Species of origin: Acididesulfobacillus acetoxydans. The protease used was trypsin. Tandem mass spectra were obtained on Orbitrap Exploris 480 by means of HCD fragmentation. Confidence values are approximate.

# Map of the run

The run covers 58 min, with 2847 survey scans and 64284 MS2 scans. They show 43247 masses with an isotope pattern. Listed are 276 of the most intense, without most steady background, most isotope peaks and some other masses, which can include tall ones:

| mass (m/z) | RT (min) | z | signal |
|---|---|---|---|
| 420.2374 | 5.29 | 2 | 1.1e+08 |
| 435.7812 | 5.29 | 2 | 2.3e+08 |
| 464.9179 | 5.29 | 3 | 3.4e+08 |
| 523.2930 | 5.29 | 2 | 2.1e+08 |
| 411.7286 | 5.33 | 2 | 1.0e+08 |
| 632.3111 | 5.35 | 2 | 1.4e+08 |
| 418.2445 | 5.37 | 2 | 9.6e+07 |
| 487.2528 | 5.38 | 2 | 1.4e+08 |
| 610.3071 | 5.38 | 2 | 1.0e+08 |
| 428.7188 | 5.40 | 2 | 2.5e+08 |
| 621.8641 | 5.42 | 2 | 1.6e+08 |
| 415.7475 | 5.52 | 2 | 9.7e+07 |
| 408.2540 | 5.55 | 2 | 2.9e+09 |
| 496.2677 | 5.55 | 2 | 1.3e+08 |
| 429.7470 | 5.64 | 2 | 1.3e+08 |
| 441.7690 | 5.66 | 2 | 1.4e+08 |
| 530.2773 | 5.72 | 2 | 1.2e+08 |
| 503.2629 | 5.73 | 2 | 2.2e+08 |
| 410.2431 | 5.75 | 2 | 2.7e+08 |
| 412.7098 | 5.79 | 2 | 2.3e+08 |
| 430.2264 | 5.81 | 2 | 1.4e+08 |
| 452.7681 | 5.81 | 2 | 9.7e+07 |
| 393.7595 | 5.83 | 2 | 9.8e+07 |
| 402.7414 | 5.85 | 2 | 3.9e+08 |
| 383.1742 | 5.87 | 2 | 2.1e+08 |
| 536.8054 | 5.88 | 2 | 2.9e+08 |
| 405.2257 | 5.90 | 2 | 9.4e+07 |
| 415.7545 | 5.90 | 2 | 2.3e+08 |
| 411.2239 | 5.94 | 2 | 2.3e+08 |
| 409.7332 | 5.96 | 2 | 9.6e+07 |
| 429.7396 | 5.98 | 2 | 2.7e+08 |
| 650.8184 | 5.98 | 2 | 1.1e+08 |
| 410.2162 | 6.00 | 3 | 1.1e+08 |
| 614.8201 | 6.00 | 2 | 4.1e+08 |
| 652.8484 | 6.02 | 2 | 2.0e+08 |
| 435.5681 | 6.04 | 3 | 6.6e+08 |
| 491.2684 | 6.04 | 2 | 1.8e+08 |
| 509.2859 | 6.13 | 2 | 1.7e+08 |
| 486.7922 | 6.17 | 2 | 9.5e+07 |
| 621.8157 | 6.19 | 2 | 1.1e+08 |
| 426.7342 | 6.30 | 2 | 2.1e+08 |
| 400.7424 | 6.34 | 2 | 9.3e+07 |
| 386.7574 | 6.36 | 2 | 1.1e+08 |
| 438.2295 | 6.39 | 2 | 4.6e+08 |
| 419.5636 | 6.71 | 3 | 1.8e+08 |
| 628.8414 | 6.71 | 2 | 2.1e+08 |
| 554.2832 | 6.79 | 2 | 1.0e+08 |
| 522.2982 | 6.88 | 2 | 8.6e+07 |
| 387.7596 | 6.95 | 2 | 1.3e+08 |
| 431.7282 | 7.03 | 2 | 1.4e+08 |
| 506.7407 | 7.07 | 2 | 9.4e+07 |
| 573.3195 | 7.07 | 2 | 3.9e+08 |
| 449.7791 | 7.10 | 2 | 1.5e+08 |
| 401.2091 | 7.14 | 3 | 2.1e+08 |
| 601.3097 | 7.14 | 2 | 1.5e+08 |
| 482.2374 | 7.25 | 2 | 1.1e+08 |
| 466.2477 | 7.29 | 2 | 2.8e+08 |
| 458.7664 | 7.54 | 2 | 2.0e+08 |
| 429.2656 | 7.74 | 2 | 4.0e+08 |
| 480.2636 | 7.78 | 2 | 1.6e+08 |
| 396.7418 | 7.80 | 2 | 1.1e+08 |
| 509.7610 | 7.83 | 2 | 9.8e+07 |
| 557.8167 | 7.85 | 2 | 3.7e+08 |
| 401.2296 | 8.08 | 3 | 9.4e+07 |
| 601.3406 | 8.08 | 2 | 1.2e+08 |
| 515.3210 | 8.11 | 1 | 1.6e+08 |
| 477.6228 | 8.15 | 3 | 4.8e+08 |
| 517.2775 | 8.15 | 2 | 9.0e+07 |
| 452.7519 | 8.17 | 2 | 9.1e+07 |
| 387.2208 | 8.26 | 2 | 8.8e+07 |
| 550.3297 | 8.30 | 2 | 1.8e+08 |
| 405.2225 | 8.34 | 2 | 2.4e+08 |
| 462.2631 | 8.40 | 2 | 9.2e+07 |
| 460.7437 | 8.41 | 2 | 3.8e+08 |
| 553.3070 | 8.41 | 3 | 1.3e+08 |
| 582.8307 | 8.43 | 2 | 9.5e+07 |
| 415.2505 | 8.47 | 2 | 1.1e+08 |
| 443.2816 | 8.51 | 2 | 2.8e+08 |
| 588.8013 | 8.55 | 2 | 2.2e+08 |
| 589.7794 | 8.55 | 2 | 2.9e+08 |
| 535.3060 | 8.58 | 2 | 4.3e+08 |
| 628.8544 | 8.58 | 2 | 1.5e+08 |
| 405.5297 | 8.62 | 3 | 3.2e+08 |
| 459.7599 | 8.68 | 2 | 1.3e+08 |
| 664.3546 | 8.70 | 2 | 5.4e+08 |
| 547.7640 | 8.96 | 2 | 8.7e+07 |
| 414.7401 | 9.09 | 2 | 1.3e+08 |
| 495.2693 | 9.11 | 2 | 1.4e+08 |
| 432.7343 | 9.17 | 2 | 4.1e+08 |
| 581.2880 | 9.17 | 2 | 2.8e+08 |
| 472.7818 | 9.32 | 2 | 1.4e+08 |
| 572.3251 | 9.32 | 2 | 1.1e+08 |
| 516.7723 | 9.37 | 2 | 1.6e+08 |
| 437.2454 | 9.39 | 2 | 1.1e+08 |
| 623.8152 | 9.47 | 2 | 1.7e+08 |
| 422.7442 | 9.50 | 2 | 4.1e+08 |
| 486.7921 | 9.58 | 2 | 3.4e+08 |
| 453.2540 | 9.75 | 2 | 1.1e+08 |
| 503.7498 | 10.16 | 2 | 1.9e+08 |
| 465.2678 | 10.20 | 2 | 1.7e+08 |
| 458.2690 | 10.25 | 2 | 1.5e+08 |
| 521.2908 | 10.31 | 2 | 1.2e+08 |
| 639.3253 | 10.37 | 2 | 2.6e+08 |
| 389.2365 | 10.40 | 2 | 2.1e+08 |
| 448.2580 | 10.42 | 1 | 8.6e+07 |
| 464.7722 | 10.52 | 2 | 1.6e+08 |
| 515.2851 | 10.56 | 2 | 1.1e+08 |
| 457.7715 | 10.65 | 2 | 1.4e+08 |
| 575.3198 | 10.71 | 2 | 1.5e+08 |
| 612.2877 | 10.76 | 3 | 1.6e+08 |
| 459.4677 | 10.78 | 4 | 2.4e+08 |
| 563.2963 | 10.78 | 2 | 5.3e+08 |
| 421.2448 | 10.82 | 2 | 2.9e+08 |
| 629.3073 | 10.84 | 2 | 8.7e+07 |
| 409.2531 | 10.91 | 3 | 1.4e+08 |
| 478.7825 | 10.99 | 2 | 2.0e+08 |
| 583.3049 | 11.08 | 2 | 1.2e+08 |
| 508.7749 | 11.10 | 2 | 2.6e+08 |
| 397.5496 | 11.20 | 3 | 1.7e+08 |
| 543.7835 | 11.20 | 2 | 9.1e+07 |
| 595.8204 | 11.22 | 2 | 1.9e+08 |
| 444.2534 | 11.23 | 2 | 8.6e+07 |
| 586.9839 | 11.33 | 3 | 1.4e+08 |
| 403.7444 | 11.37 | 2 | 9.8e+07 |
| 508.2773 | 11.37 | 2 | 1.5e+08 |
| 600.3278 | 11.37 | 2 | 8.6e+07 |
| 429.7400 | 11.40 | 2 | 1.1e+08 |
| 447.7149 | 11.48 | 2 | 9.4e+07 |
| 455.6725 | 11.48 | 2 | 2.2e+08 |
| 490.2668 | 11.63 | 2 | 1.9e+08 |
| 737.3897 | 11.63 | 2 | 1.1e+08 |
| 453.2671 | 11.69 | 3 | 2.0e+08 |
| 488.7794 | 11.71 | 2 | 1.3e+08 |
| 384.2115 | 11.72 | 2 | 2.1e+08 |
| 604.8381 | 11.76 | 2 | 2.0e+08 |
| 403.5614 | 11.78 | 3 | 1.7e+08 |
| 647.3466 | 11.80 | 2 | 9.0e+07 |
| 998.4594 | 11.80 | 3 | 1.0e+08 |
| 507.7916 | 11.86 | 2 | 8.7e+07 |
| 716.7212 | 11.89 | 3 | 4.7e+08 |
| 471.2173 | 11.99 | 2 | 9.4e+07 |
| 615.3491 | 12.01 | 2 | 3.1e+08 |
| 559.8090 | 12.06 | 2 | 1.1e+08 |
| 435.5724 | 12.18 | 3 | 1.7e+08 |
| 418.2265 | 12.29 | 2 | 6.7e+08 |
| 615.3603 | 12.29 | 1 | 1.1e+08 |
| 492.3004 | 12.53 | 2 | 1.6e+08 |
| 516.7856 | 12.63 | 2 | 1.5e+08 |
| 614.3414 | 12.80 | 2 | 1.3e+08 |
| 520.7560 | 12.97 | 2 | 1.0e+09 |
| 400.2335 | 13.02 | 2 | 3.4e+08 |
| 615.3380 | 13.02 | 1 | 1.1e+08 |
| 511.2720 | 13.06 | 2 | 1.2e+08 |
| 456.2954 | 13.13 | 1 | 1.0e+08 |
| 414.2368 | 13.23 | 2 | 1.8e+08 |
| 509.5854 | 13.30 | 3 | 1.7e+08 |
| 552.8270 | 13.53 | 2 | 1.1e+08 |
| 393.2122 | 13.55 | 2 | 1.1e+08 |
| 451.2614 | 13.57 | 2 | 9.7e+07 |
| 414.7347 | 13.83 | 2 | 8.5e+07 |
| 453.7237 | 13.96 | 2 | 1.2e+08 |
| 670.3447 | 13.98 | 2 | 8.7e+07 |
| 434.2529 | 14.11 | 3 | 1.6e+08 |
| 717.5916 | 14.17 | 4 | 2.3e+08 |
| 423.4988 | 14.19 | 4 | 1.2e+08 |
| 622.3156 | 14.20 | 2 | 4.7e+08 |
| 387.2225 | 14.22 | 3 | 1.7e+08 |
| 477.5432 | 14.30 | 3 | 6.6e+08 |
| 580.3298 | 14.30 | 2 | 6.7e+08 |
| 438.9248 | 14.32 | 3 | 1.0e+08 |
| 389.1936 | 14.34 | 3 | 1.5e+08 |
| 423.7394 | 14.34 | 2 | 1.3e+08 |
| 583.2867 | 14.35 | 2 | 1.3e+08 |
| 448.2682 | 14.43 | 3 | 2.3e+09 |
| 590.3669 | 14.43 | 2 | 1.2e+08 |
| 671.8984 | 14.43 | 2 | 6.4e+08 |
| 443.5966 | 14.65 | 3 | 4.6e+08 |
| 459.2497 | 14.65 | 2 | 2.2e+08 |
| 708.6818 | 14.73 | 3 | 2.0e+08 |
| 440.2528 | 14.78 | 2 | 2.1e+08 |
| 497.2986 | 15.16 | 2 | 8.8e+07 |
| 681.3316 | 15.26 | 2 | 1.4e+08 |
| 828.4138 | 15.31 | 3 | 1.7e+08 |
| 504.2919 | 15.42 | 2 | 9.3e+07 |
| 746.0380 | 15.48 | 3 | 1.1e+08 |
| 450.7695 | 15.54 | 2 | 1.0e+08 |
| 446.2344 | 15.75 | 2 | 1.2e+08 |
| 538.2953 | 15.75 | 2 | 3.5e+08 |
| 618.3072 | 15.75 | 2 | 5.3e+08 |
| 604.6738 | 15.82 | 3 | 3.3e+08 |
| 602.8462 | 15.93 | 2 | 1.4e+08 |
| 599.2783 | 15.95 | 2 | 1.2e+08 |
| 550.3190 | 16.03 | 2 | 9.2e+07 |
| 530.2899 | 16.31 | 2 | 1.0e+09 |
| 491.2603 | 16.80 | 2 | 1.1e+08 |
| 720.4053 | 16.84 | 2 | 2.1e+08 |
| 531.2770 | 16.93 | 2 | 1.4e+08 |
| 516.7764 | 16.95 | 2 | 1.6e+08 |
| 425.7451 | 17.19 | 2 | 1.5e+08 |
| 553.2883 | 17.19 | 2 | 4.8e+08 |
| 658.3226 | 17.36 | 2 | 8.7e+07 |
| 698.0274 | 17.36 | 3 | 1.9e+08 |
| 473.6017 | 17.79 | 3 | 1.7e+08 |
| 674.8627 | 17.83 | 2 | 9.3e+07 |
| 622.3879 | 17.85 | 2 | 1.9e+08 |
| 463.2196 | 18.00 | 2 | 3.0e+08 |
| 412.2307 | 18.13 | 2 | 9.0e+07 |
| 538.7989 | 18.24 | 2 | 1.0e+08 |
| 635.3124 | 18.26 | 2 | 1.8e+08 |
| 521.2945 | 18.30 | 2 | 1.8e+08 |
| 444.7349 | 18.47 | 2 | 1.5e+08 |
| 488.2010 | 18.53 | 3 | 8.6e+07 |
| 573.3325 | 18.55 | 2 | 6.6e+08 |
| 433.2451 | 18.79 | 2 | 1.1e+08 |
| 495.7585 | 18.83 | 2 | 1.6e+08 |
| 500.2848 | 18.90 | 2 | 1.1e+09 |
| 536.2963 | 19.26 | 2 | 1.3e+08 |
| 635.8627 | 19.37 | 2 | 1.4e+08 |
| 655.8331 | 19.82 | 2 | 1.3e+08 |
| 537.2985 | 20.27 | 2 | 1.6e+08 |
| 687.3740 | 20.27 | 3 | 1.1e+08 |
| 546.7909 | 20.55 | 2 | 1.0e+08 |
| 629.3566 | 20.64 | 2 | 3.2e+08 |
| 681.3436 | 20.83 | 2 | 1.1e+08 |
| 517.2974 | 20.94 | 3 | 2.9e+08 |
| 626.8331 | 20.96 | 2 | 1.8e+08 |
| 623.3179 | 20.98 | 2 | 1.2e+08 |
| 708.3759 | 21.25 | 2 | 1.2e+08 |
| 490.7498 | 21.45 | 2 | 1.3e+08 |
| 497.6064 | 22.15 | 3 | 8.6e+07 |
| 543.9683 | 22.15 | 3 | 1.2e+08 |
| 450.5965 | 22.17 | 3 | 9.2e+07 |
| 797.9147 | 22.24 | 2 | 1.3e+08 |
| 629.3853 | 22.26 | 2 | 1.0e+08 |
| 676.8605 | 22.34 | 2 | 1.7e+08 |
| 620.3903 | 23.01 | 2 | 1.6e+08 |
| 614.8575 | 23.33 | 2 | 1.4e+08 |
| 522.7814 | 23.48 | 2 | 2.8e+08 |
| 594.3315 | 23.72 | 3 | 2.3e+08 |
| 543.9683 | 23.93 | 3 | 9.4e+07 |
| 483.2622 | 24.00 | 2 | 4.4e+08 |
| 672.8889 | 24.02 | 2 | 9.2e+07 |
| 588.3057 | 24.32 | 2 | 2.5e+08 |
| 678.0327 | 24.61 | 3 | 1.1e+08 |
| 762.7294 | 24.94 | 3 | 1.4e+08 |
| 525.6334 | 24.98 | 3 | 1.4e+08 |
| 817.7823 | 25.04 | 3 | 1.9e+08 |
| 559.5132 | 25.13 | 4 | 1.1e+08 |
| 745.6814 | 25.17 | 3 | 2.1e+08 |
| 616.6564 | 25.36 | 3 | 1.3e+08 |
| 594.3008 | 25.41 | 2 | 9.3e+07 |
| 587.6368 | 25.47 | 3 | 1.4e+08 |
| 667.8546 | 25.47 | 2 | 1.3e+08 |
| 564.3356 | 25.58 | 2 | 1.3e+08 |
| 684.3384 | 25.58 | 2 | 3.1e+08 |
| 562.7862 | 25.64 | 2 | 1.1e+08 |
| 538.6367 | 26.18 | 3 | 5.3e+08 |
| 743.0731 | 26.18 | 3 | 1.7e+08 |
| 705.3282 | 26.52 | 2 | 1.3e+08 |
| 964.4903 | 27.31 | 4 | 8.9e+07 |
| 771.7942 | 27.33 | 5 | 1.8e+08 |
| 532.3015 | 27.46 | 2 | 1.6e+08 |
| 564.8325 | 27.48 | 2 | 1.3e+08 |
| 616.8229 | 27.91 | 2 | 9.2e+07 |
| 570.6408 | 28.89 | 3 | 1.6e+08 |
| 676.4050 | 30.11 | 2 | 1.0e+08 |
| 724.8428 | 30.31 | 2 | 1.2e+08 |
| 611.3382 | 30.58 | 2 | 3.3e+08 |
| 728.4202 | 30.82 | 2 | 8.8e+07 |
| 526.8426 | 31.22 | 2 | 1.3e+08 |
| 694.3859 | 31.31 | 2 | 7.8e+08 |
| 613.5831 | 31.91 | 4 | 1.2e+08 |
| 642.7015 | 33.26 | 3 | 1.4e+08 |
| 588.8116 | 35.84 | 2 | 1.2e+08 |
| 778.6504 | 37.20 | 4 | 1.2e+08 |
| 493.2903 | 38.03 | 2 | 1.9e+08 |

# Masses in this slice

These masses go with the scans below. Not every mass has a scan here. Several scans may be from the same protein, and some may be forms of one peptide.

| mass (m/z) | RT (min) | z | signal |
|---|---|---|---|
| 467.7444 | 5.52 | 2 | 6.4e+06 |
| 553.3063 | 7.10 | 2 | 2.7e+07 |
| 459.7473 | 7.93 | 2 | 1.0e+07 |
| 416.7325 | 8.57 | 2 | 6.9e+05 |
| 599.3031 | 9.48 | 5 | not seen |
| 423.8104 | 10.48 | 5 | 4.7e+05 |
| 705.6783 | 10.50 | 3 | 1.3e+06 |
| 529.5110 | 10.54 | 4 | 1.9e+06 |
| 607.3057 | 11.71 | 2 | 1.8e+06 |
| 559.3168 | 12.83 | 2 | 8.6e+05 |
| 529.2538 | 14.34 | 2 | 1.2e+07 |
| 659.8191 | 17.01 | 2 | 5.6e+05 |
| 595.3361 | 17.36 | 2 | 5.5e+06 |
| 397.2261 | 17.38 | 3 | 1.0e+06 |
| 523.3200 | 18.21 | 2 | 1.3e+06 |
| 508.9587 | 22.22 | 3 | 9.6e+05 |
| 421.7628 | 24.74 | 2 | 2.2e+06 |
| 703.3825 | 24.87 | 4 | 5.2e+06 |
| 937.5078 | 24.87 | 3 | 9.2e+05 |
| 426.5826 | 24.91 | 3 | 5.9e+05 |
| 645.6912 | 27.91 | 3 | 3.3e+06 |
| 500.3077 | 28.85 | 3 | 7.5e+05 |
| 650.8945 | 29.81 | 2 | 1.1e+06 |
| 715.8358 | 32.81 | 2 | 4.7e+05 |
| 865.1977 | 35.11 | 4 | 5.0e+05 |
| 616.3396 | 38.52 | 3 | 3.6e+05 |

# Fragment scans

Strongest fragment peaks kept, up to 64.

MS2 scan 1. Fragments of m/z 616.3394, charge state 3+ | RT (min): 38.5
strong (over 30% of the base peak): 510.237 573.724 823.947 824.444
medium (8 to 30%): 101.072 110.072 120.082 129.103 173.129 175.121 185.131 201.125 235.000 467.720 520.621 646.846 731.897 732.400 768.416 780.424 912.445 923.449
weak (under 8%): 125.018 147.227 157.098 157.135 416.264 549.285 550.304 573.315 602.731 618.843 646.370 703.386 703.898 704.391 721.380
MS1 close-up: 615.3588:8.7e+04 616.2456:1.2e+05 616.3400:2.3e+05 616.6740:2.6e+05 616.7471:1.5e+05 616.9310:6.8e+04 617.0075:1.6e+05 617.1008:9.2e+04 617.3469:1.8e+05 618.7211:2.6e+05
Matched peaks:
| m/z | ion |
|---|---|
| 175.121 | y_1 +R |
| 573.315 | y_10++ |
| 646.846 | y_11++ +F |
| 703.386 | y_12++ +L |
| 731.897 | y_13++ +G |
| 780.424 | y_14++ +P |
| 520.621 | y_14+++ |
| 823.947 | y_15++ +S |
| 201.125 | b_2 +TV |
| 173.129 | a_2 |
| 120.082 | immonium F |
| 732.400 | y_13++ 13C |
| 824.444 | y_15++ 13C |
Shortlist:
1. TVSPGLFEVMGVLGRER, fairly confident, 90%

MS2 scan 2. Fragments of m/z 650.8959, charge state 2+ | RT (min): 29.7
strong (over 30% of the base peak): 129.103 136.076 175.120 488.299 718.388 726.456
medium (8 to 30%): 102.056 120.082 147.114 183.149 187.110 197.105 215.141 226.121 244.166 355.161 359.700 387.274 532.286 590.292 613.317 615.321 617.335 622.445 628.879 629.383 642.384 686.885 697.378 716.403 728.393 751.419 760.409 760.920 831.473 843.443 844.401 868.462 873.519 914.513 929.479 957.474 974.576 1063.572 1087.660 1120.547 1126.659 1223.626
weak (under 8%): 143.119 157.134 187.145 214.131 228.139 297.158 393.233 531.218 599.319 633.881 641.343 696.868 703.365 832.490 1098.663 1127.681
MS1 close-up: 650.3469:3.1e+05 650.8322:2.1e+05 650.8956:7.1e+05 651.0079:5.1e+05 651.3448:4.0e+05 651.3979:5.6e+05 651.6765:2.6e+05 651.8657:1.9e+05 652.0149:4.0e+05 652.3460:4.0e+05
Matched peaks:
| m/z | ion |
|---|---|
| 175.120 | y_1 +R |
| 387.274 | y_3 +IV |
| 726.456 | y_6 +PIE |
| 873.519 | y_7 +F |
| 974.576 | y_8 +T |
| 1087.660 | y_9 +L |
| 214.131 | b_2 +GR |
| 393.233 | b_7++ |
| 914.513 | b_8 +E |
| 1126.659 | b_10 +IV |
| 197.105 | b_2-NH3 |
| 642.384 | precursor-NH3++ |
| 102.056 | immonium E |
| 120.082 | immonium F |
Shortlist:
1. GRLTFPIEIVR, confident, 99%
Likely interfering peptide: LPQEFIDNYLTEGGARK, charge 3, m/z 651.01; its peaks: y_1 147.114, y_5 488.299, b_5 615.321, y_6 617.335, y_7 718.388, y_8 831.473, b_8 957.474

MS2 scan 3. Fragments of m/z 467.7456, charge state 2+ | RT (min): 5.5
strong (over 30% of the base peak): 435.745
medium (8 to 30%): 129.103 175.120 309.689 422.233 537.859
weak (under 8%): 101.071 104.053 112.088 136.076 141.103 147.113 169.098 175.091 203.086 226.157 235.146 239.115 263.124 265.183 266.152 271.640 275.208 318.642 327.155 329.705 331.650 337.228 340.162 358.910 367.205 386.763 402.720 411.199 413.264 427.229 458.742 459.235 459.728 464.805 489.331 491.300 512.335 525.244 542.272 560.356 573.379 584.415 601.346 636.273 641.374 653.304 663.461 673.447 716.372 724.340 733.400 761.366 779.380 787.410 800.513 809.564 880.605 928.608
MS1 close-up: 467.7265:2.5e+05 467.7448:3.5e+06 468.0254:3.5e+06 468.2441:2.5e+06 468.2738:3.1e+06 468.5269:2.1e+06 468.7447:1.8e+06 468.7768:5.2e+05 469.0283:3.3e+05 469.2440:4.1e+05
Matched peaks:
| m/z | ion |
|---|---|
| 175.120 | y_1 +R |
| 265.183 | y_4++ +VRV |
| 329.705 | y_5++ +E |
| 413.264 | y_3-NH3 |
| 512.335 | y_4-NH3 |
| 641.374 | y_5-NH3 |
| 435.745 | precursor-CH4SO++ |
| 458.742 | precursor-H2O++ |
| 459.235 | precursor-NH3++ |
| 104.053 | immonium M |
| 112.088 | immonium R-NH3 |
Shortlist:
1. M(ox)EEVRVR, fairly confident, 90%
Likely interfering peptide: THTANQAAPPAPKPIVKK, charge 4, m/z 468.03; its peaks: y_1 147.113, b_2 239.115, y_2 275.208, b_3 340.162, b_4 411.199, b_5 525.244, y_5 584.415, b_6 653.304, b_7 724.340, y_7 809.564

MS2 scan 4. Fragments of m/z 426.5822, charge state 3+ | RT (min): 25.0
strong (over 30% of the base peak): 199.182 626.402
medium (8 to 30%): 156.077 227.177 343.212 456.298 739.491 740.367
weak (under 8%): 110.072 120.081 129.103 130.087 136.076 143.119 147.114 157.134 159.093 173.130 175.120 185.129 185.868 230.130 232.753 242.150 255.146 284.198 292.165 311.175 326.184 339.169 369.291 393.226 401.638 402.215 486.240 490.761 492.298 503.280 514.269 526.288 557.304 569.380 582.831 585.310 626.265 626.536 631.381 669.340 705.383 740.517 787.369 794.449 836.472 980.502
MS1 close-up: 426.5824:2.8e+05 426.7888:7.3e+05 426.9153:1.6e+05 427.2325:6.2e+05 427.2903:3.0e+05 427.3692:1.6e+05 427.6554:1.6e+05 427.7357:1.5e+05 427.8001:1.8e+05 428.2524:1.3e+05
Matched peaks:
| m/z | ion |
|---|---|
| 147.114 | y_1 +K |
| 503.280 | y_4 +NEL |
| 631.381 | y_5 +K |
| 794.449 | y_6 +Y |
| 980.502 | y_7 +W |
| 490.761 | y_7++ |
| 526.288 | y_8++ +A |
| 582.831 | y_9++ +L |
| 227.177 | b_2 +LL |
| 129.103 | y_1-H2O |
| 130.087 | y_1-NH3 |
| 557.304 | b_9-H2O++ |
| 199.182 | a_2 |
| 136.076 | immonium Y |
| 159.093 | immonium W |
Shortlist:
1. LLAWYKNELK, confident, 99%
Likely interfering peptide: ILGIIPAR, charge 2, m/z 426.79; its peaks: y_1 175.120, b_3 284.198, y_3 343.212, y_4 456.298, y_5 569.380, y_6 626.402, y_7 739.491

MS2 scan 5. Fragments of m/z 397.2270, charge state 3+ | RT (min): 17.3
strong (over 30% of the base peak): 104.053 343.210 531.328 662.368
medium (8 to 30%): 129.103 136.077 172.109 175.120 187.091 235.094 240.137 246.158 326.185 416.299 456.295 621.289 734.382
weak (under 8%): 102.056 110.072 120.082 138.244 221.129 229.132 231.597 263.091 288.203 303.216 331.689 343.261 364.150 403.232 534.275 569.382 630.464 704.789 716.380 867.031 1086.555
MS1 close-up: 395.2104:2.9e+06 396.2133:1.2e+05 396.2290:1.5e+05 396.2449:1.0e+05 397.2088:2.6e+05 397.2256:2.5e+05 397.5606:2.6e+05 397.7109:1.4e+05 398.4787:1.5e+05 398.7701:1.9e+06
Matched peaks:
| m/z | ion |
|---|---|
| 175.120 | y_1 +R |
| 246.158 | y_2 +A |
| 343.210 | y_3 +P |
| 172.109 | y_3++ |
| 456.295 | y_4 +L |
| 569.382 | y_5 +L |
| 621.289 | b_5 |
| 734.382 | b_6 +L |
| 229.132 | y_2-NH3 |
| 326.185 | y_3-NH3 |
| 240.137 | b_2-H2O |
| 102.056 | a_1 |
| 136.077 | immonium Y |
Shortlist:
1. EKEYALLPAR, confident, 98%

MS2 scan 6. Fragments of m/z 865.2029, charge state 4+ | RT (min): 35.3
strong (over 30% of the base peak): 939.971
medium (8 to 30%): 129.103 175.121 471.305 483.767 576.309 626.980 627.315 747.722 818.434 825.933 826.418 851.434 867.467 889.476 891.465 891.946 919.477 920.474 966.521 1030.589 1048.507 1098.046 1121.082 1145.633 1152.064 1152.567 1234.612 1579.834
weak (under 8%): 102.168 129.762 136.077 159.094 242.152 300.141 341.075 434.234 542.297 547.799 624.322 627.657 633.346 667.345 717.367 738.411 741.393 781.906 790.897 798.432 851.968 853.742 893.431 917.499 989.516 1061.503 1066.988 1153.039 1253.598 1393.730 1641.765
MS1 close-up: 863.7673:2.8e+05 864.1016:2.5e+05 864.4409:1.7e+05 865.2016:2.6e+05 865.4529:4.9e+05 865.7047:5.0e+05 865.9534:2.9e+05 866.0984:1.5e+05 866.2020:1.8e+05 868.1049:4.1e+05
Matched peaks:
| m/z | ion |
|---|---|
| 175.121 | y_1 +R |
| 818.434 | y_7 |
| 917.499 | y_8 +V |
| 1030.589 | y_9 +I |
| 1145.633 | y_10 +D |
| 1393.730 | y_12 +TF |
| 825.933 | y_15++ +AGE |
| 626.980 | y_17+++ +PM |
| 989.516 | y_18++ +V |
| 542.297 | b_6 |
| 738.411 | b_8 +PV |
| 867.467 | b_9 +E |
| 434.234 | b_9++ |
| 966.521 | b_10 +V |
| 483.767 | b_10++ |
| 547.799 | b_11++ +Q |
| 576.309 | b_12++ +G |
| 1579.834 | b_16 |
| 939.971 | b_19++ +PMA |
| 781.906 | b_16-NH3++ |
| 627.315 | y_17+++ 13C |
Shortlist:
1. KAGPSTPVEVQGLSEVPMAGETFDIVSDEKLAR, confident, 99%

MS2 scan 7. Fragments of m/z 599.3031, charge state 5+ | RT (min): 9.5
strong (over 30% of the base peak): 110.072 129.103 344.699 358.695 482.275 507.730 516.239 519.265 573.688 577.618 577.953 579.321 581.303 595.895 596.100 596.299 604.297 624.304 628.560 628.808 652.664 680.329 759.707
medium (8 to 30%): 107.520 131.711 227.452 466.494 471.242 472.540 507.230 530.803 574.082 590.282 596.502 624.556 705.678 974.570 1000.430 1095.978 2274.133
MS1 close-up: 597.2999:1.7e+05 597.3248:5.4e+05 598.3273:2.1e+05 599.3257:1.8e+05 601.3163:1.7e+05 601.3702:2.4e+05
Matched peaks:
| m/z | ion |
|---|---|
| 680.329 | y_12++ |
| 577.618 | y_15+++ +ENK |
| 652.664 | y_17+++ +PQ |
| 759.707 | y_20+++ +YSA |
| 482.275 | b_4 |
| 579.321 | b_5 +P |
| 358.695 | b_6++ +H |
| 519.265 | b_9++ +YSA |
| 129.103 | y_1-H2O |
| 595.895 | precursor-NH3^5 |
| 110.072 | immonium H |
| 596.100 | precursor-NH3^5 13C |
| 596.299 | precursor-NH3^5 13C2 |
| 596.502 | precursor-NH3^5 13C3 |
Shortlist:
1. VRPEPHYSAPQENKQSSRPGRDAEEK, tentative, 60%

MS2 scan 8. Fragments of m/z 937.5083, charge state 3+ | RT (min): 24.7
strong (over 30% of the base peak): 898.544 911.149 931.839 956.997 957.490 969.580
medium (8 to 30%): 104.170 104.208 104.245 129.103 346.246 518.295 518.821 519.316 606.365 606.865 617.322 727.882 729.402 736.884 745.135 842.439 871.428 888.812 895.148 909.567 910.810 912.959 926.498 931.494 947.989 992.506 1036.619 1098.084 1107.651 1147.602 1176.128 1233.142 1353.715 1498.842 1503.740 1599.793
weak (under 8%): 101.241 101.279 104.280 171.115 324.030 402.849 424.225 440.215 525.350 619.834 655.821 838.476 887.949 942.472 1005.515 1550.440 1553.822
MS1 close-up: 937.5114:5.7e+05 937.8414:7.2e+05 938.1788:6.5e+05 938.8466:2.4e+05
Matched peaks:
| m/z | ion |
|---|---|
| 346.246 | y_3 +KAK |
| 518.295 | y_5 +GD |
| 898.544 | y_9 |
| 969.580 | y_10 +A |
| 606.365 | y_12++ +NK |
| 729.402 | y_14++ +MD |
| 887.949 | y_17++ +AMD |
| 171.115 | b_2 +GI |
| 525.350 | b_5 +VVR |
| 838.476 | b_8 +EPS |
| 1036.619 | b_10 +VV |
| 518.821 | b_10++ |
| 1107.651 | b_11 +A |
| 1353.715 | b_13 +MD |
| 1599.793 | b_15 +MD |
| 956.997 | b_18++ +NKA |
| 1005.515 | b_19++ +P |
| 1233.142 | b_24++ |
| 129.103 | y_1-H2O |
| 912.959 | b_17-NH3++ |
| 947.989 | b_18-H2O++ |
| 931.494 | precursor-H2O+++ |
| 931.839 | precursor-NH3+++ |
| 606.865 | y_12++ 13C |
| 957.490 | b_18++ 13C |
Shortlist:
1. GIVVREPSVVAMDMDNKAPLAVGDKAK, fairly confident, 90%

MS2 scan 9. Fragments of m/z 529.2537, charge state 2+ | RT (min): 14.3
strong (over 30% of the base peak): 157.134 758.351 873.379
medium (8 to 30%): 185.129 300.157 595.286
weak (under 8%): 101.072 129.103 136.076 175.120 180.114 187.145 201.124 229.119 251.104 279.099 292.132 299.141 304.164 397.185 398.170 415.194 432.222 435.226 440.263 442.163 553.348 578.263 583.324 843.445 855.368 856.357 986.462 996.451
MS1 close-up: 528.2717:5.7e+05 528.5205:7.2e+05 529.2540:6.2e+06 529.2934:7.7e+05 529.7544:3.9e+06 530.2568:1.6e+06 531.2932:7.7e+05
Matched peaks:
| m/z | ion |
|---|---|
| 175.120 | y_1 +R |
| 304.164 | y_2 +E |
| 432.222 | y_3 +Q |
| 595.286 | y_4 +Y |
| 758.351 | y_5 +Y |
| 873.379 | y_6 +D |
| 986.462 | y_7 +I |
| 185.129 | b_2 +AI |
| 300.157 | b_3 +D |
| 415.194 | y_3-NH3 |
| 578.263 | y_4-NH3 |
| 855.368 | y_6-H2O |
| 856.357 | y_6-NH3 |
| 157.134 | a_2 |
| 201.124 | internal ID-CO |
| 229.119 | internal ID |
| 251.104 | internal DY-CO |
| 279.099 | internal DY |
| 292.132 | internal YQ |
| 442.163 | internal DYY |
| 101.072 | immonium Q |
| 136.076 | immonium Y |
Shortlist:
1. AIDYYQER, confident, 99%

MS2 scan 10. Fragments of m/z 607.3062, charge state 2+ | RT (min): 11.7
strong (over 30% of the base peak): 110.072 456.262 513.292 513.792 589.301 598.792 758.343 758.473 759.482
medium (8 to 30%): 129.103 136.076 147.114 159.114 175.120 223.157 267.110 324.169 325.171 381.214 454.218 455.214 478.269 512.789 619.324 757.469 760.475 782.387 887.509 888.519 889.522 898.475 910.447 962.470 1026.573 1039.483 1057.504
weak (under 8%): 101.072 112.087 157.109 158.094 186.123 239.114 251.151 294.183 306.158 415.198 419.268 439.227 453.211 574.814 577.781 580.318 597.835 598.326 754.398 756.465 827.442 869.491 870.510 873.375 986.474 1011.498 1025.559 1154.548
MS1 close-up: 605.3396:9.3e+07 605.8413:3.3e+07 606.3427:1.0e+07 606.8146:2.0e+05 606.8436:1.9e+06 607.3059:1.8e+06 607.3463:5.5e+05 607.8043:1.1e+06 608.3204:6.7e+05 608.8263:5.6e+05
Compared with scan 9, this peptide measures about 156.11 Da heavier. The peaks in common include that scan's y_1, y_5, y_6 and y_7. Shifted by that mass: scan 9's b_3 to 456.262 (b_4 here).
Matched peaks:
| m/z | ion |
|---|---|
| 175.120 | y_1 +R |
| 758.343 | y_5 |
| 873.375 | y_6 +D |
| 986.474 | y_7 +I |
| 1057.504 | y_8 +A |
| 456.262 | b_4 |
| 619.324 | b_5 +Y |
| 782.387 | b_6 +Y |
| 910.447 | b_7 +Q |
| 1039.483 | b_8 +E |
| 157.109 | y_1-H2O |
| 158.094 | y_1-NH3 |
| 415.198 | y_3-NH3 |
| 439.227 | b_4-NH3 |
| 1011.498 | a_8 |
| 598.792 | precursor-NH3++ |
| 101.072 | immonium Q |
| 112.087 | immonium R-NH3 |
| 136.076 | immonium Y |
Shortlist:
1. RAIDYYQER, confident, 99%

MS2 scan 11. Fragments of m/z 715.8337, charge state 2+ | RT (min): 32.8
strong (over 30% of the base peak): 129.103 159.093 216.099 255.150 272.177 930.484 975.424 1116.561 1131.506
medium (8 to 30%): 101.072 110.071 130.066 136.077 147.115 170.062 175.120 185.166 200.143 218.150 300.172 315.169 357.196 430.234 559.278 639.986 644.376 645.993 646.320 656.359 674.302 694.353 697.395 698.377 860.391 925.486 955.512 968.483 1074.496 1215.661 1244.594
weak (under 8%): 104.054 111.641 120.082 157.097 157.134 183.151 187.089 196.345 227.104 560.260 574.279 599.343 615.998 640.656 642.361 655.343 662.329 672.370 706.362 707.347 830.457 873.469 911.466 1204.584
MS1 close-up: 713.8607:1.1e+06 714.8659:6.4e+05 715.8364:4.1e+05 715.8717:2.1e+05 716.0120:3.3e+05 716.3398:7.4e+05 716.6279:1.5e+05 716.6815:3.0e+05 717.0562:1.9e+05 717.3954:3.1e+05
Matched peaks:
| m/z | ion |
|---|---|
| 147.115 | y_1 +K |
| 430.234 | y_4 +GPE |
| 559.278 | y_5 +E |
| 674.302 | y_6 +D |
| 860.391 | y_7 +W |
| 975.424 | y_8 +D |
| 1131.506 | y_10 +GV |
| 1244.594 | y_11 +L |
| 300.172 | b_2 +WL |
| 357.196 | b_3 +G |
| 129.103 | y_1-H2O |
| 272.177 | a_2 |
| 159.093 | immonium W |
Shortlist:
1. WLGVDWDEGPEK, confident, 99%

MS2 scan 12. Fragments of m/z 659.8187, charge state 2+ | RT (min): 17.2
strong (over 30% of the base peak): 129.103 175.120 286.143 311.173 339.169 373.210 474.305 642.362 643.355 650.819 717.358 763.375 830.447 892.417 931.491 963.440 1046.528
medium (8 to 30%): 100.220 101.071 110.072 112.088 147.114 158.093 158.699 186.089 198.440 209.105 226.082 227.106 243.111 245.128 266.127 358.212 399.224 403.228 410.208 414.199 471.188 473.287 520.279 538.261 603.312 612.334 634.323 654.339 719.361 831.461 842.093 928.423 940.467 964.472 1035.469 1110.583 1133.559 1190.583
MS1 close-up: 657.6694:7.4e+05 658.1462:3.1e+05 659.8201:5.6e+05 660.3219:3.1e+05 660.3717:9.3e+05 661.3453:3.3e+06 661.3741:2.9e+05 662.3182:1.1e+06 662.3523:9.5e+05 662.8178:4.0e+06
Matched peaks:
| m/z | ion |
|---|---|
| 147.114 | y_1 +K |
| 373.210 | y_3 +PE |
| 520.279 | y_4 +F |
| 634.323 | y_5 +N |
| 763.375 | y_6 +E |
| 892.417 | y_7 +E |
| 963.440 | y_8 +A |
| 1133.559 | y_10 +GL |
| 1190.583 | y_11 +G |
| 186.089 | b_2 +QG |
| 243.111 | b_3 +G |
| 129.103 | y_1-H2O |
| 226.082 | b_3-NH3 |
| 339.169 | b_4-NH3 |
| 410.208 | b_5-NH3 |
| 538.261 | b_6-H2O |
| 928.423 | b_9-H2O |
| 101.071 | a_1 |
| 158.093 | a_2 |
| 650.819 | precursor-H2O++ |
| 227.106 | internal PE |
| 245.128 | internal FP |
Shortlist:
1. QGGLAEENFPEK, confident, 99%

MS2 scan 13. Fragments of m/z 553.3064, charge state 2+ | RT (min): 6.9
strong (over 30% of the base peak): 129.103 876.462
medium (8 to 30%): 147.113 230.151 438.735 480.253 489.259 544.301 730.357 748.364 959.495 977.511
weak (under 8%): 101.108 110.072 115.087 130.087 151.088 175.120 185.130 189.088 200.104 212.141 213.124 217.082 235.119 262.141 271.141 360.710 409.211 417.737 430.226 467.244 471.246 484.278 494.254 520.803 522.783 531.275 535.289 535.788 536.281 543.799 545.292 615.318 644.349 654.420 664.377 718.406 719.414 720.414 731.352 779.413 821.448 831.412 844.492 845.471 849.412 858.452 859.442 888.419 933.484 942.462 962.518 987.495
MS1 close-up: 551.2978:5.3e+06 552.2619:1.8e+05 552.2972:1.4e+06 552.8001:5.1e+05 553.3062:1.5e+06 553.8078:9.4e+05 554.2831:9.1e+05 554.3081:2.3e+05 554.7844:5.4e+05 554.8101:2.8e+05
Matched peaks:
| m/z | ion |
|---|---|
| 147.113 | y_1 +K |
| 262.141 | y_2 +D |
| 409.211 | y_3 +F |
| 664.377 | y_5 +RV |
| 779.413 | y_6 +D |
| 876.462 | y_7 +P |
| 438.735 | y_7++ |
| 977.511 | y_8 +T |
| 489.259 | y_8++ |
| 230.151 | b_2 +KT |
| 959.495 | b_8 |
| 480.253 | b_8++ |
| 129.103 | y_1-H2O |
| 130.087 | y_1-NH3 |
| 858.452 | y_7-H2O |
| 859.442 | y_7-NH3 |
| 212.141 | b_2-H2O |
| 213.124 | b_2-NH3 |
| 471.246 | b_8-H2O++ |
| 101.108 | a_1 |
| 544.301 | precursor-H2O++ |
| 730.357 | internal PDRVFD |
Shortlist:
1. KTPDRVFDK, confident, 99%

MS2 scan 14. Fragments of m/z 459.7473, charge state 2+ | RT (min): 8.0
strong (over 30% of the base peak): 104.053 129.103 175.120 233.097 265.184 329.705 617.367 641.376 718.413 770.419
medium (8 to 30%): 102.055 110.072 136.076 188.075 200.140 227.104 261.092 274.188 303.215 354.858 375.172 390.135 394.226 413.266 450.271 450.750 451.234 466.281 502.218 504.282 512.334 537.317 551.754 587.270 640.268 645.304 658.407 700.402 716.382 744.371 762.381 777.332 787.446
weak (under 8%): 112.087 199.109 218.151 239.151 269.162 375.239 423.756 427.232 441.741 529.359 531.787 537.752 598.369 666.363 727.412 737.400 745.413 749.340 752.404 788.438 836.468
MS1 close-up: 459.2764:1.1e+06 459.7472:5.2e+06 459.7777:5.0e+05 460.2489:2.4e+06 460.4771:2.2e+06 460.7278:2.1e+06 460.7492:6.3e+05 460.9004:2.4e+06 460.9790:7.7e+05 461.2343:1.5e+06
Compared with scan 3, the neutral mass is about 16.00 Da lighter. Shared peaks include scan 3's y_1, y_4++ and y_5++.
Matched peaks:
| m/z | ion |
|---|---|
| 175.120 | y_1 +R |
| 274.188 | y_2 +V |
| 529.359 | y_4 +VR |
| 265.184 | y_4++ |
| 658.407 | y_5 +E |
| 329.705 | y_5++ |
| 787.446 | y_6 +E |
| 394.226 | y_6++ |
| 261.092 | b_2 +ME |
| 390.135 | b_3 +E |
| 645.304 | b_5 +VR |
| 744.371 | b_6 +V |
| 413.266 | y_3-NH3 |
| 512.334 | y_4-NH3 |
| 641.376 | y_5-NH3 |
| 770.419 | y_6-NH3 |
| 233.097 | a_2 |
| 716.382 | a_6 |
| 451.234 | precursor-NH3++ |
| 102.055 | immonium E |
| 104.053 | immonium M |
| 112.087 | immonium R-NH3 |
Shortlist:
1. MEEVRVR, confident, 98%
Likely interfering peptide: AKTLEISR, charge 2, m/z 459.28; its peaks: b_2 200.140, y_3 375.239, y_4 504.282, y_5 617.367, y_6 718.413

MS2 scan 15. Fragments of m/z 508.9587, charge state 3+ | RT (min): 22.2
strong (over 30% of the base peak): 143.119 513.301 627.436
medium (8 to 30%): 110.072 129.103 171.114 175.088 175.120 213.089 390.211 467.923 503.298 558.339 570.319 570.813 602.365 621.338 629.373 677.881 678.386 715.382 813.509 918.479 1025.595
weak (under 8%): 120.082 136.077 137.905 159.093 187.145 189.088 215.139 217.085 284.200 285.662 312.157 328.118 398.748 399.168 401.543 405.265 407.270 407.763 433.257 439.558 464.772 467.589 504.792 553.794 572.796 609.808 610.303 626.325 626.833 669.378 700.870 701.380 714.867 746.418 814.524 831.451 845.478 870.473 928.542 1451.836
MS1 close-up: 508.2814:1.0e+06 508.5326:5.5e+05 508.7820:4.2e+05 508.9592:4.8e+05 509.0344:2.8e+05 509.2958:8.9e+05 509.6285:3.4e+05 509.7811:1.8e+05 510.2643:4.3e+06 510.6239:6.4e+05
Matched peaks:
| m/z | ion |
|---|---|
| 175.120 | y_1 +R |
| 627.436 | y_5 |
| 813.509 | y_6 +W |
| 928.542 | y_7 +D |
| 464.772 | y_7++ |
| 1025.595 | y_8 +P |
| 513.301 | y_8++ |
| 570.813 | y_9++ +D |
| 621.338 | y_10++ +T |
| 677.881 | y_11++ +L |
| 171.114 | b_2 +GL |
| 284.200 | b_3 +L |
| 398.748 | y_6-NH3++ |
| 504.792 | y_8-NH3++ |
| 143.119 | a_2 |
| 187.145 | internal LT-CO |
| 189.088 | internal TD-CO |
| 213.089 | internal DP |
| 215.139 | internal LT |
| 217.085 | internal TD |
| 328.118 | internal DPD |
| 399.168 | internal PDW |
| 159.093 | immonium W |
| 678.386 | y_11++ 13C |
Shortlist:
1. GLLTDPDWPKKVR, confident, 99%
Likely interfering peptide: RYLHEGGYKGGPIVIGSAR, charge 4, m/z 508.28; its peaks: y_4 390.211, b_3 433.257, y_5 503.298, b_4 570.319, y_6 602.365

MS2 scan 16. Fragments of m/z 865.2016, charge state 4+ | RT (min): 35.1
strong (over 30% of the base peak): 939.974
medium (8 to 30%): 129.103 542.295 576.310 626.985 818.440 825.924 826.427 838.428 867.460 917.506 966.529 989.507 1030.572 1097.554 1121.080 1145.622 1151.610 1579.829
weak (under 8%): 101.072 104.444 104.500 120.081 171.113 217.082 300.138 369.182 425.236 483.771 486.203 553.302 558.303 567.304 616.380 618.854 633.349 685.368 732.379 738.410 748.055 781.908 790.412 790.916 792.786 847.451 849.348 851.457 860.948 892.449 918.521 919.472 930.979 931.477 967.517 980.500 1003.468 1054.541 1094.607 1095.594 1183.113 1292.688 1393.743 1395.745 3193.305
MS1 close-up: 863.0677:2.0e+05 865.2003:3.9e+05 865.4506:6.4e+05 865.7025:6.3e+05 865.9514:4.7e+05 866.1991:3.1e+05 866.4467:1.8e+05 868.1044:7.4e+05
The same precursor as scan 6 and at about the same time. The peaks in common include that scan's b_16, y_7, y_8, y_10, y_12, y_15++, y_17+++ and y_18++.
Matched peaks:
| m/z | ion |
|---|---|
| 616.380 | y_5 |
| 818.440 | y_7 +SD |
| 917.506 | y_8 +V |
| 1145.622 | y_10 +DI |
| 1292.688 | y_11 +F |
| 1393.743 | y_12 +T |
| 825.924 | y_15++ +AGE |
| 626.985 | y_17+++ +PM |
| 989.507 | y_18++ +V |
| 1097.554 | y_20++ +SE |
| 542.295 | b_6 |
| 738.410 | b_8 +PV |
| 867.460 | b_9 +E |
| 966.529 | b_10 +V |
| 483.771 | b_10++ |
| 1151.610 | b_12 +QG |
| 576.310 | b_12++ |
| 1579.829 | b_16 |
| 980.500 | y_18-H2O++ |
| 567.304 | b_12-H2O++ |
| 732.379 | b_15-NH3++ |
| 781.908 | b_16-NH3++ |
| 930.979 | b_19-H2O++ |
| 931.477 | b_19-NH3++ |
| 860.948 | precursor-NH3++++ |
| 171.113 | internal GL |
| 217.082 | internal SE |
| 300.138 | internal PMA |
| 486.203 | internal PMAGE |
| 553.302 | internal PVEVQ |
| 101.072 | immonium Q |
| 120.081 | immonium F |
| 826.427 | y_15++ 13C |
Shortlist:
1. KAGPSTPVEVQGLSEVPMAGETFDIVSDEKLAR, confident, 99%

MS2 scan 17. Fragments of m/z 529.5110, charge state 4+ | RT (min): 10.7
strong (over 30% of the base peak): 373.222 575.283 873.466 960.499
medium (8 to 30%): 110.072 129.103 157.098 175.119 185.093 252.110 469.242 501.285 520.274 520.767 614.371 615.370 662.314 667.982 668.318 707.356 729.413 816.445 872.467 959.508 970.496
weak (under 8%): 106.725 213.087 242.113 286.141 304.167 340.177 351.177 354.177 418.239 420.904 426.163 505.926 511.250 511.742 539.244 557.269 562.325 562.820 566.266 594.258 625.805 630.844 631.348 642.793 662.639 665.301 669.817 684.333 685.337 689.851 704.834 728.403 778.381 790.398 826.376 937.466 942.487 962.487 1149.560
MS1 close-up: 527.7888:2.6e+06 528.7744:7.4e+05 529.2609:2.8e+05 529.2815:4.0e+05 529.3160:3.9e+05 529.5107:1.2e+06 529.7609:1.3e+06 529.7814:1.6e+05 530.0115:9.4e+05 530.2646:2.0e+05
Matched peaks:
| m/z | ion |
|---|---|
| 418.239 | y_3 +DRK |
| 662.314 | y_5 +ED |
| 790.398 | y_6 +K |
| 937.466 | y_7 +F |
| 469.242 | y_7++ |
| 1149.560 | y_9 +PD |
| 575.283 | y_9++ |
| 625.805 | y_10++ +T |
| 704.834 | y_12++ +AS |
| 826.376 | y_14++ +NE |
| 667.982 | y_18+++ |
| 707.356 | b_7 |
| 354.177 | b_7++ |
| 778.381 | b_8 +A |
| 129.103 | y_1-H2O |
| 566.266 | y_9-H2O++ |
| 252.110 | internal GGH |
| 286.141 | internal STP |
| 351.177 | internal HVN |
| 110.072 | immonium H |
| 668.318 | y_18+++ 13C |
Shortlist:
1. LGGHVNEASTPDFKEDDRK, confident, 99%

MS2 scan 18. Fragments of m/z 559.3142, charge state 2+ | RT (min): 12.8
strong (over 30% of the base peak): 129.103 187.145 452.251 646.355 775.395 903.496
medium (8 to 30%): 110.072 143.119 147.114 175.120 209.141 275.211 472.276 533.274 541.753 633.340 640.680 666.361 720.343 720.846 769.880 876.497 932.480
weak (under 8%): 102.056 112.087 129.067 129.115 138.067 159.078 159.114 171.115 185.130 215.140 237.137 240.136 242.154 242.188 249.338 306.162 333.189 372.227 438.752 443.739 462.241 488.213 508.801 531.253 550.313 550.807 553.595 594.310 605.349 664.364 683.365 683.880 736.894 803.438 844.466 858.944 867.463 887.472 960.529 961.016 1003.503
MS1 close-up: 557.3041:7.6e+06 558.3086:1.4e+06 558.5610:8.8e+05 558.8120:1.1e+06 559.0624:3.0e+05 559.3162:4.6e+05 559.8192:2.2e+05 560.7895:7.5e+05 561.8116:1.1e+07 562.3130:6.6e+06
Matched peaks:
| m/z | ion |
|---|---|
| 175.120 | y_1 +R |
| 333.189 | y_3 +AS |
| 533.274 | y_5 +AE |
| 646.355 | y_6 +L |
| 775.395 | y_7 +E |
| 903.496 | y_8 +K |
| 452.251 | y_8++ |
| 215.140 | b_2 +TL |
| 472.276 | b_4 +KE |
| 443.739 | y_8-NH3++ |
| 187.145 | a_2 |
| 550.313 | precursor-H2O++ |
| 550.807 | precursor-NH3++ |
| 102.056 | immonium E |
| 112.087 | immonium R-NH3 |
| 129.115 | immonium R |
Shortlist:
1. TLKELAEASR, fairly confident, 90%

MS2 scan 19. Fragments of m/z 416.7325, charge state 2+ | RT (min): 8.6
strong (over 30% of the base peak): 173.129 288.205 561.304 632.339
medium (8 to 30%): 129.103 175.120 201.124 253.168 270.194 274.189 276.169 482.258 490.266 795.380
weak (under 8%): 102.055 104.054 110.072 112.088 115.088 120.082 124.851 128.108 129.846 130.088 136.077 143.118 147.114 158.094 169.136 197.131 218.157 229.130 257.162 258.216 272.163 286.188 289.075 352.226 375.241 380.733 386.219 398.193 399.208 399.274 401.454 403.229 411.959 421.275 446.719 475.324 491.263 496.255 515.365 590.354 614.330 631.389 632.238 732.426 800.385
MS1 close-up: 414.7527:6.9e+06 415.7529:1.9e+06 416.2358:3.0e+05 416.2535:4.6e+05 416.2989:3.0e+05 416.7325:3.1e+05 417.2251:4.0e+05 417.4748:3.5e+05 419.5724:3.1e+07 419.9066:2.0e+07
Matched peaks:
| m/z | ion |
|---|---|
| 175.120 | y_1 +R |
| 274.189 | y_2 +V |
| 403.229 | y_3 +E |
| 490.266 | y_4 +S |
| 561.304 | y_5 +A |
| 632.339 | y_6 +A |
| 201.124 | b_2 +SL |
| 272.163 | b_3 +A |
| 158.094 | y_1-NH3 |
| 257.162 | y_2-NH3 |
| 614.330 | y_6-H2O |
| 173.129 | a_2 |
| 102.055 | immonium E |
| 112.088 | immonium R-NH3 |
Shortlist:
1. SLAASEVR, confident, 99%

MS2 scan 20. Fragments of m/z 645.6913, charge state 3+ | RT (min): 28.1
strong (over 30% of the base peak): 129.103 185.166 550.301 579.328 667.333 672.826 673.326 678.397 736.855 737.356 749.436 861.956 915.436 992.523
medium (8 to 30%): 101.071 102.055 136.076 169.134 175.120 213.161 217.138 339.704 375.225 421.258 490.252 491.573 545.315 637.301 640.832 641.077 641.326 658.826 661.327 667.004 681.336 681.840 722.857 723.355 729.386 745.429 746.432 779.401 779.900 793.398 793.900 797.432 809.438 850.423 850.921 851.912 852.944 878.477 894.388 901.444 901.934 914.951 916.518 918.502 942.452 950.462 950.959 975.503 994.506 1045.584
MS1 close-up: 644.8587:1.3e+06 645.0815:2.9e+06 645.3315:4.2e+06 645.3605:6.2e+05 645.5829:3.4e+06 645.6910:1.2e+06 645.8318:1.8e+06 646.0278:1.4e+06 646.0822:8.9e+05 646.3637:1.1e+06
Matched peaks:
| m/z | ion |
|---|---|
| 797.432 | y_14++ |
| 861.956 | y_15++ +E |
| 918.502 | y_16++ +L |
| 213.161 | b_2 +VL |
| 852.944 | y_15-H2O++ |
| 185.166 | a_2 |
| 101.071 | immonium Q |
| 102.055 | immonium E |
Shortlist:
1. VLEDSEIMKKISSLQKS, tentative, 60%
Likely interfering peptide: PIRPDERDYMAQINEAKEFVR, charge 4, m/z 645.08; its peaks: y_1 175.120, y_3 421.258, y_4 550.301, b_5 579.328, y_5 678.397, y_7 878.477, y_8 992.523

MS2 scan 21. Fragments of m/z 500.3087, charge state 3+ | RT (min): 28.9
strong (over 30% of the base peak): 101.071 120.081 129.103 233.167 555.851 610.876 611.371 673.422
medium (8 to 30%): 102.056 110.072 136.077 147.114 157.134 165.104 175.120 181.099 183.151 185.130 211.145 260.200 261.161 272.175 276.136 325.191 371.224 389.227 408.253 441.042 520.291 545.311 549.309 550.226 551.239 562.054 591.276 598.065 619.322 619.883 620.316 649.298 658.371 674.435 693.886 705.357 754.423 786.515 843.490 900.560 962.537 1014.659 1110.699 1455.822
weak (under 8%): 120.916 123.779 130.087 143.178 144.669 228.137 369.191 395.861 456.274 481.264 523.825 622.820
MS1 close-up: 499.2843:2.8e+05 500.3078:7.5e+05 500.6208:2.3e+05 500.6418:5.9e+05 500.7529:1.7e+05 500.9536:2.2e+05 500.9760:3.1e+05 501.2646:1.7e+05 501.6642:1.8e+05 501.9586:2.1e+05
Matched peaks:
| m/z | ion |
|---|---|
| 147.114 | y_1 +K |
| 260.200 | y_2 +I |
| 786.515 | y_7 |
| 900.560 | y_8 +N |
| 1110.699 | y_10 +PI |
| 555.851 | y_10++ |
| 619.883 | y_11++ +Q |
| 261.161 | b_2 +LF |
| 129.103 | y_1-H2O |
| 130.087 | y_1-NH3 |
| 610.876 | y_11-H2O++ |
| 611.371 | y_11-NH3++ |
| 233.167 | a_2 |
| 183.151 | internal PI-CO |
| 211.145 | internal PI |
| 228.137 | internal IN |
| 276.136 | internal FQ |
| 325.191 | internal PIN |
| 101.071 | immonium Q |
| 102.056 | immonium E |
| 120.081 | immonium F |
Shortlist:
1. LFQPINIGKVEIK, confident, 99%

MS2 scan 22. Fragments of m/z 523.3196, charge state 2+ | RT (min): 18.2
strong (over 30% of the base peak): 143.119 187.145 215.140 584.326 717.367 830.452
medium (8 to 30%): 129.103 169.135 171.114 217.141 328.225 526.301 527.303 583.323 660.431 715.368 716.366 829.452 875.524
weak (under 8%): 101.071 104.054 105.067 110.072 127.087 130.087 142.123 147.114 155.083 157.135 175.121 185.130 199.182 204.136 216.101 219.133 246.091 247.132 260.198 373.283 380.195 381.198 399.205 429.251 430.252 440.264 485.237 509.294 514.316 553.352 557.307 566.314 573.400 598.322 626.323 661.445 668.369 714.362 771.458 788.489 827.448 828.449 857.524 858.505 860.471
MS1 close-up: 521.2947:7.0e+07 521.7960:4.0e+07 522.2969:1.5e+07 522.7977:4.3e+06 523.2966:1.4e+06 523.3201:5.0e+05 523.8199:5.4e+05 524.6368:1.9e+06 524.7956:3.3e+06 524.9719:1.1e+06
Matched peaks:
| m/z | ion |
|---|---|
| 147.114 | y_1 +K |
| 260.198 | y_2 +L |
| 373.283 | y_3 +I |
| 573.400 | y_5 +TV |
| 660.431 | y_6 +S |
| 788.489 | y_7 +Q |
| 875.524 | y_8 +S |
| 171.114 | b_2 +GL |
| 129.103 | y_1-H2O |
| 130.087 | y_1-NH3 |
| 858.505 | y_8-NH3 |
| 143.119 | a_2 |
| 514.316 | precursor-H2O++ |
| 101.071 | immonium Q |
Shortlist:
1. GLSQSTVILK, confident, 99%

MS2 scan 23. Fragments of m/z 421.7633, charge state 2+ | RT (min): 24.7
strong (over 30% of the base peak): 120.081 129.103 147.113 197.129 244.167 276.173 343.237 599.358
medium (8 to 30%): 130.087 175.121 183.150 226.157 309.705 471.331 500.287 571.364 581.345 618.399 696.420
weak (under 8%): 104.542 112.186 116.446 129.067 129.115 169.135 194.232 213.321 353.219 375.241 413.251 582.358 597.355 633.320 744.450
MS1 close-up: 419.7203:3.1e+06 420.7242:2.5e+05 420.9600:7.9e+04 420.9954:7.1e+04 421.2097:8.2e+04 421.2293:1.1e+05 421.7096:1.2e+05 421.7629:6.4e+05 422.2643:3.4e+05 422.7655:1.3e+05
Matched peaks:
| m/z | ion |
|---|---|
| 147.113 | y_1 +K |
| 244.167 | y_2 +P |
| 343.237 | y_3 +V |
| 471.331 | y_4 +K |
| 618.399 | y_5 +F |
| 309.705 | y_5++ |
| 500.287 | b_4 |
| 599.358 | b_5 +V |
| 696.420 | b_6 +P |
| 129.103 | y_1-H2O |
| 130.087 | y_1-NH3 |
| 226.157 | y_2-H2O |
| 581.345 | b_5-H2O |
| 197.129 | a_2 |
| 571.364 | a_5 |
| 413.251 | precursor-NH3++ |
| 276.173 | internal FK |
| 375.241 | internal FKV |
| 120.081 | immonium F |
Shortlist:
1. (pyro)-QIFKVPK, confident, 99%

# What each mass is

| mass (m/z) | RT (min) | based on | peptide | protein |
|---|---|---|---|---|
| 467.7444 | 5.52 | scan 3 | M(ox)EEVRVR | gltX |
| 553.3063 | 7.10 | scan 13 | KTPDRVFDK | infB |
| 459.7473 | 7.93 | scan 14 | MEEVRVR | gltX |
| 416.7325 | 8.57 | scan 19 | SLAASEVR | gltX |
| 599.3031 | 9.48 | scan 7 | VRPEPHYSAPQENKQSSRPGRDAEEK (uncertain) | infB, if the peptide is right |
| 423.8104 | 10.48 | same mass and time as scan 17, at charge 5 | LGGHVNEASTPDFKEDDRK | NADH oxidase (A0A8S0VW01) |
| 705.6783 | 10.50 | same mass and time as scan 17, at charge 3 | LGGHVNEASTPDFKEDDRK | NADH oxidase (A0A8S0VW01) |
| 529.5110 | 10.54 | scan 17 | LGGHVNEASTPDFKEDDRK | NADH oxidase (A0A8S0VW01) |
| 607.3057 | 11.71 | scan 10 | RAIDYYQER | NADH oxidase (A0A8S0VW01) |
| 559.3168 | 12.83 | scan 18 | TLKELAEASR | gltX |
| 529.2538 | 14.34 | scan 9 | AIDYYQER | NADH oxidase (A0A8S0VW01) |
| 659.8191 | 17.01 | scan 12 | QGGLAEENFPEK | NADH oxidase (A0A8S0VW01) |
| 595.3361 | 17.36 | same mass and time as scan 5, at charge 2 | EKEYALLPAR | NADH oxidase (A0A8S0VW01) |
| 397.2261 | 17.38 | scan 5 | EKEYALLPAR | NADH oxidase (A0A8S0VW01) |
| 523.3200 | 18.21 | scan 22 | GLSQSTVILK | Binding-protein-dependent transport system inner membrane component (A0A8S0WPU0) |
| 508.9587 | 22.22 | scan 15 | GLLTDPDWPKKVR | NADH oxidase (A0A8S0VW01) |
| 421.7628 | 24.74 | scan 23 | (pyro)-QIFKVPK | infB |
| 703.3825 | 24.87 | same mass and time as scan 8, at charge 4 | GIVVREPSVVAMDMDNKAPLAVGDKAK | mreB |
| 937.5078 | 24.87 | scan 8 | GIVVREPSVVAMDMDNKAPLAVGDKAK | mreB |
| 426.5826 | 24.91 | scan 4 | LLAWYKNELK | NADH oxidase (A0A8S0VW01) |
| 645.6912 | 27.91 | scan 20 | VLEDSEIMKKISSLQKS (uncertain) | mreB, if the peptide is right |
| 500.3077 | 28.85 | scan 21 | LFQPINIGKVEIK | NADH oxidase (A0A8S0VW01) |
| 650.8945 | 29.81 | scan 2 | GRLTFPIEIVR | NADH oxidase (A0A8S0VW01) |
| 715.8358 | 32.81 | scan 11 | WLGVDWDEGPEK | gltX |
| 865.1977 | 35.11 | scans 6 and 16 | KAGPSTPVEVQGLSEVPMAGETFDIVSDEKLAR | infB |
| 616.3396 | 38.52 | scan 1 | TVSPGLFEVMGVLGRER | gltX |

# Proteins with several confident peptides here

- Scans 1, 3, 11, 14, 18 and 19: 5 peptides of Glutamate--tRNA ligase (gltX, A0A8S0XXG8). These scans cover residues 1-7, 64-75, 136-143, 374-383 and 458-474 of its 496 residues.
- Scans 2, 4, 5, 9, 10, 12, 15, 17 and 21: 9 peptides of NADH oxidase (DEACI_0915, A0A8S0VW01). These scans cover residues 4-16, 39-47, 201-211, 238-249, 339-351, 389-398 and 435-463 of its 665 residues.
- Scans 6, 13, 16 and 23: 3 peptides of Translation initiation factor IF-2 (infB, A0A8S0W4N6). These scans cover residues 431-439, 778-810 and 961-967 of its 1048 residues. Scan 7 may belong here too.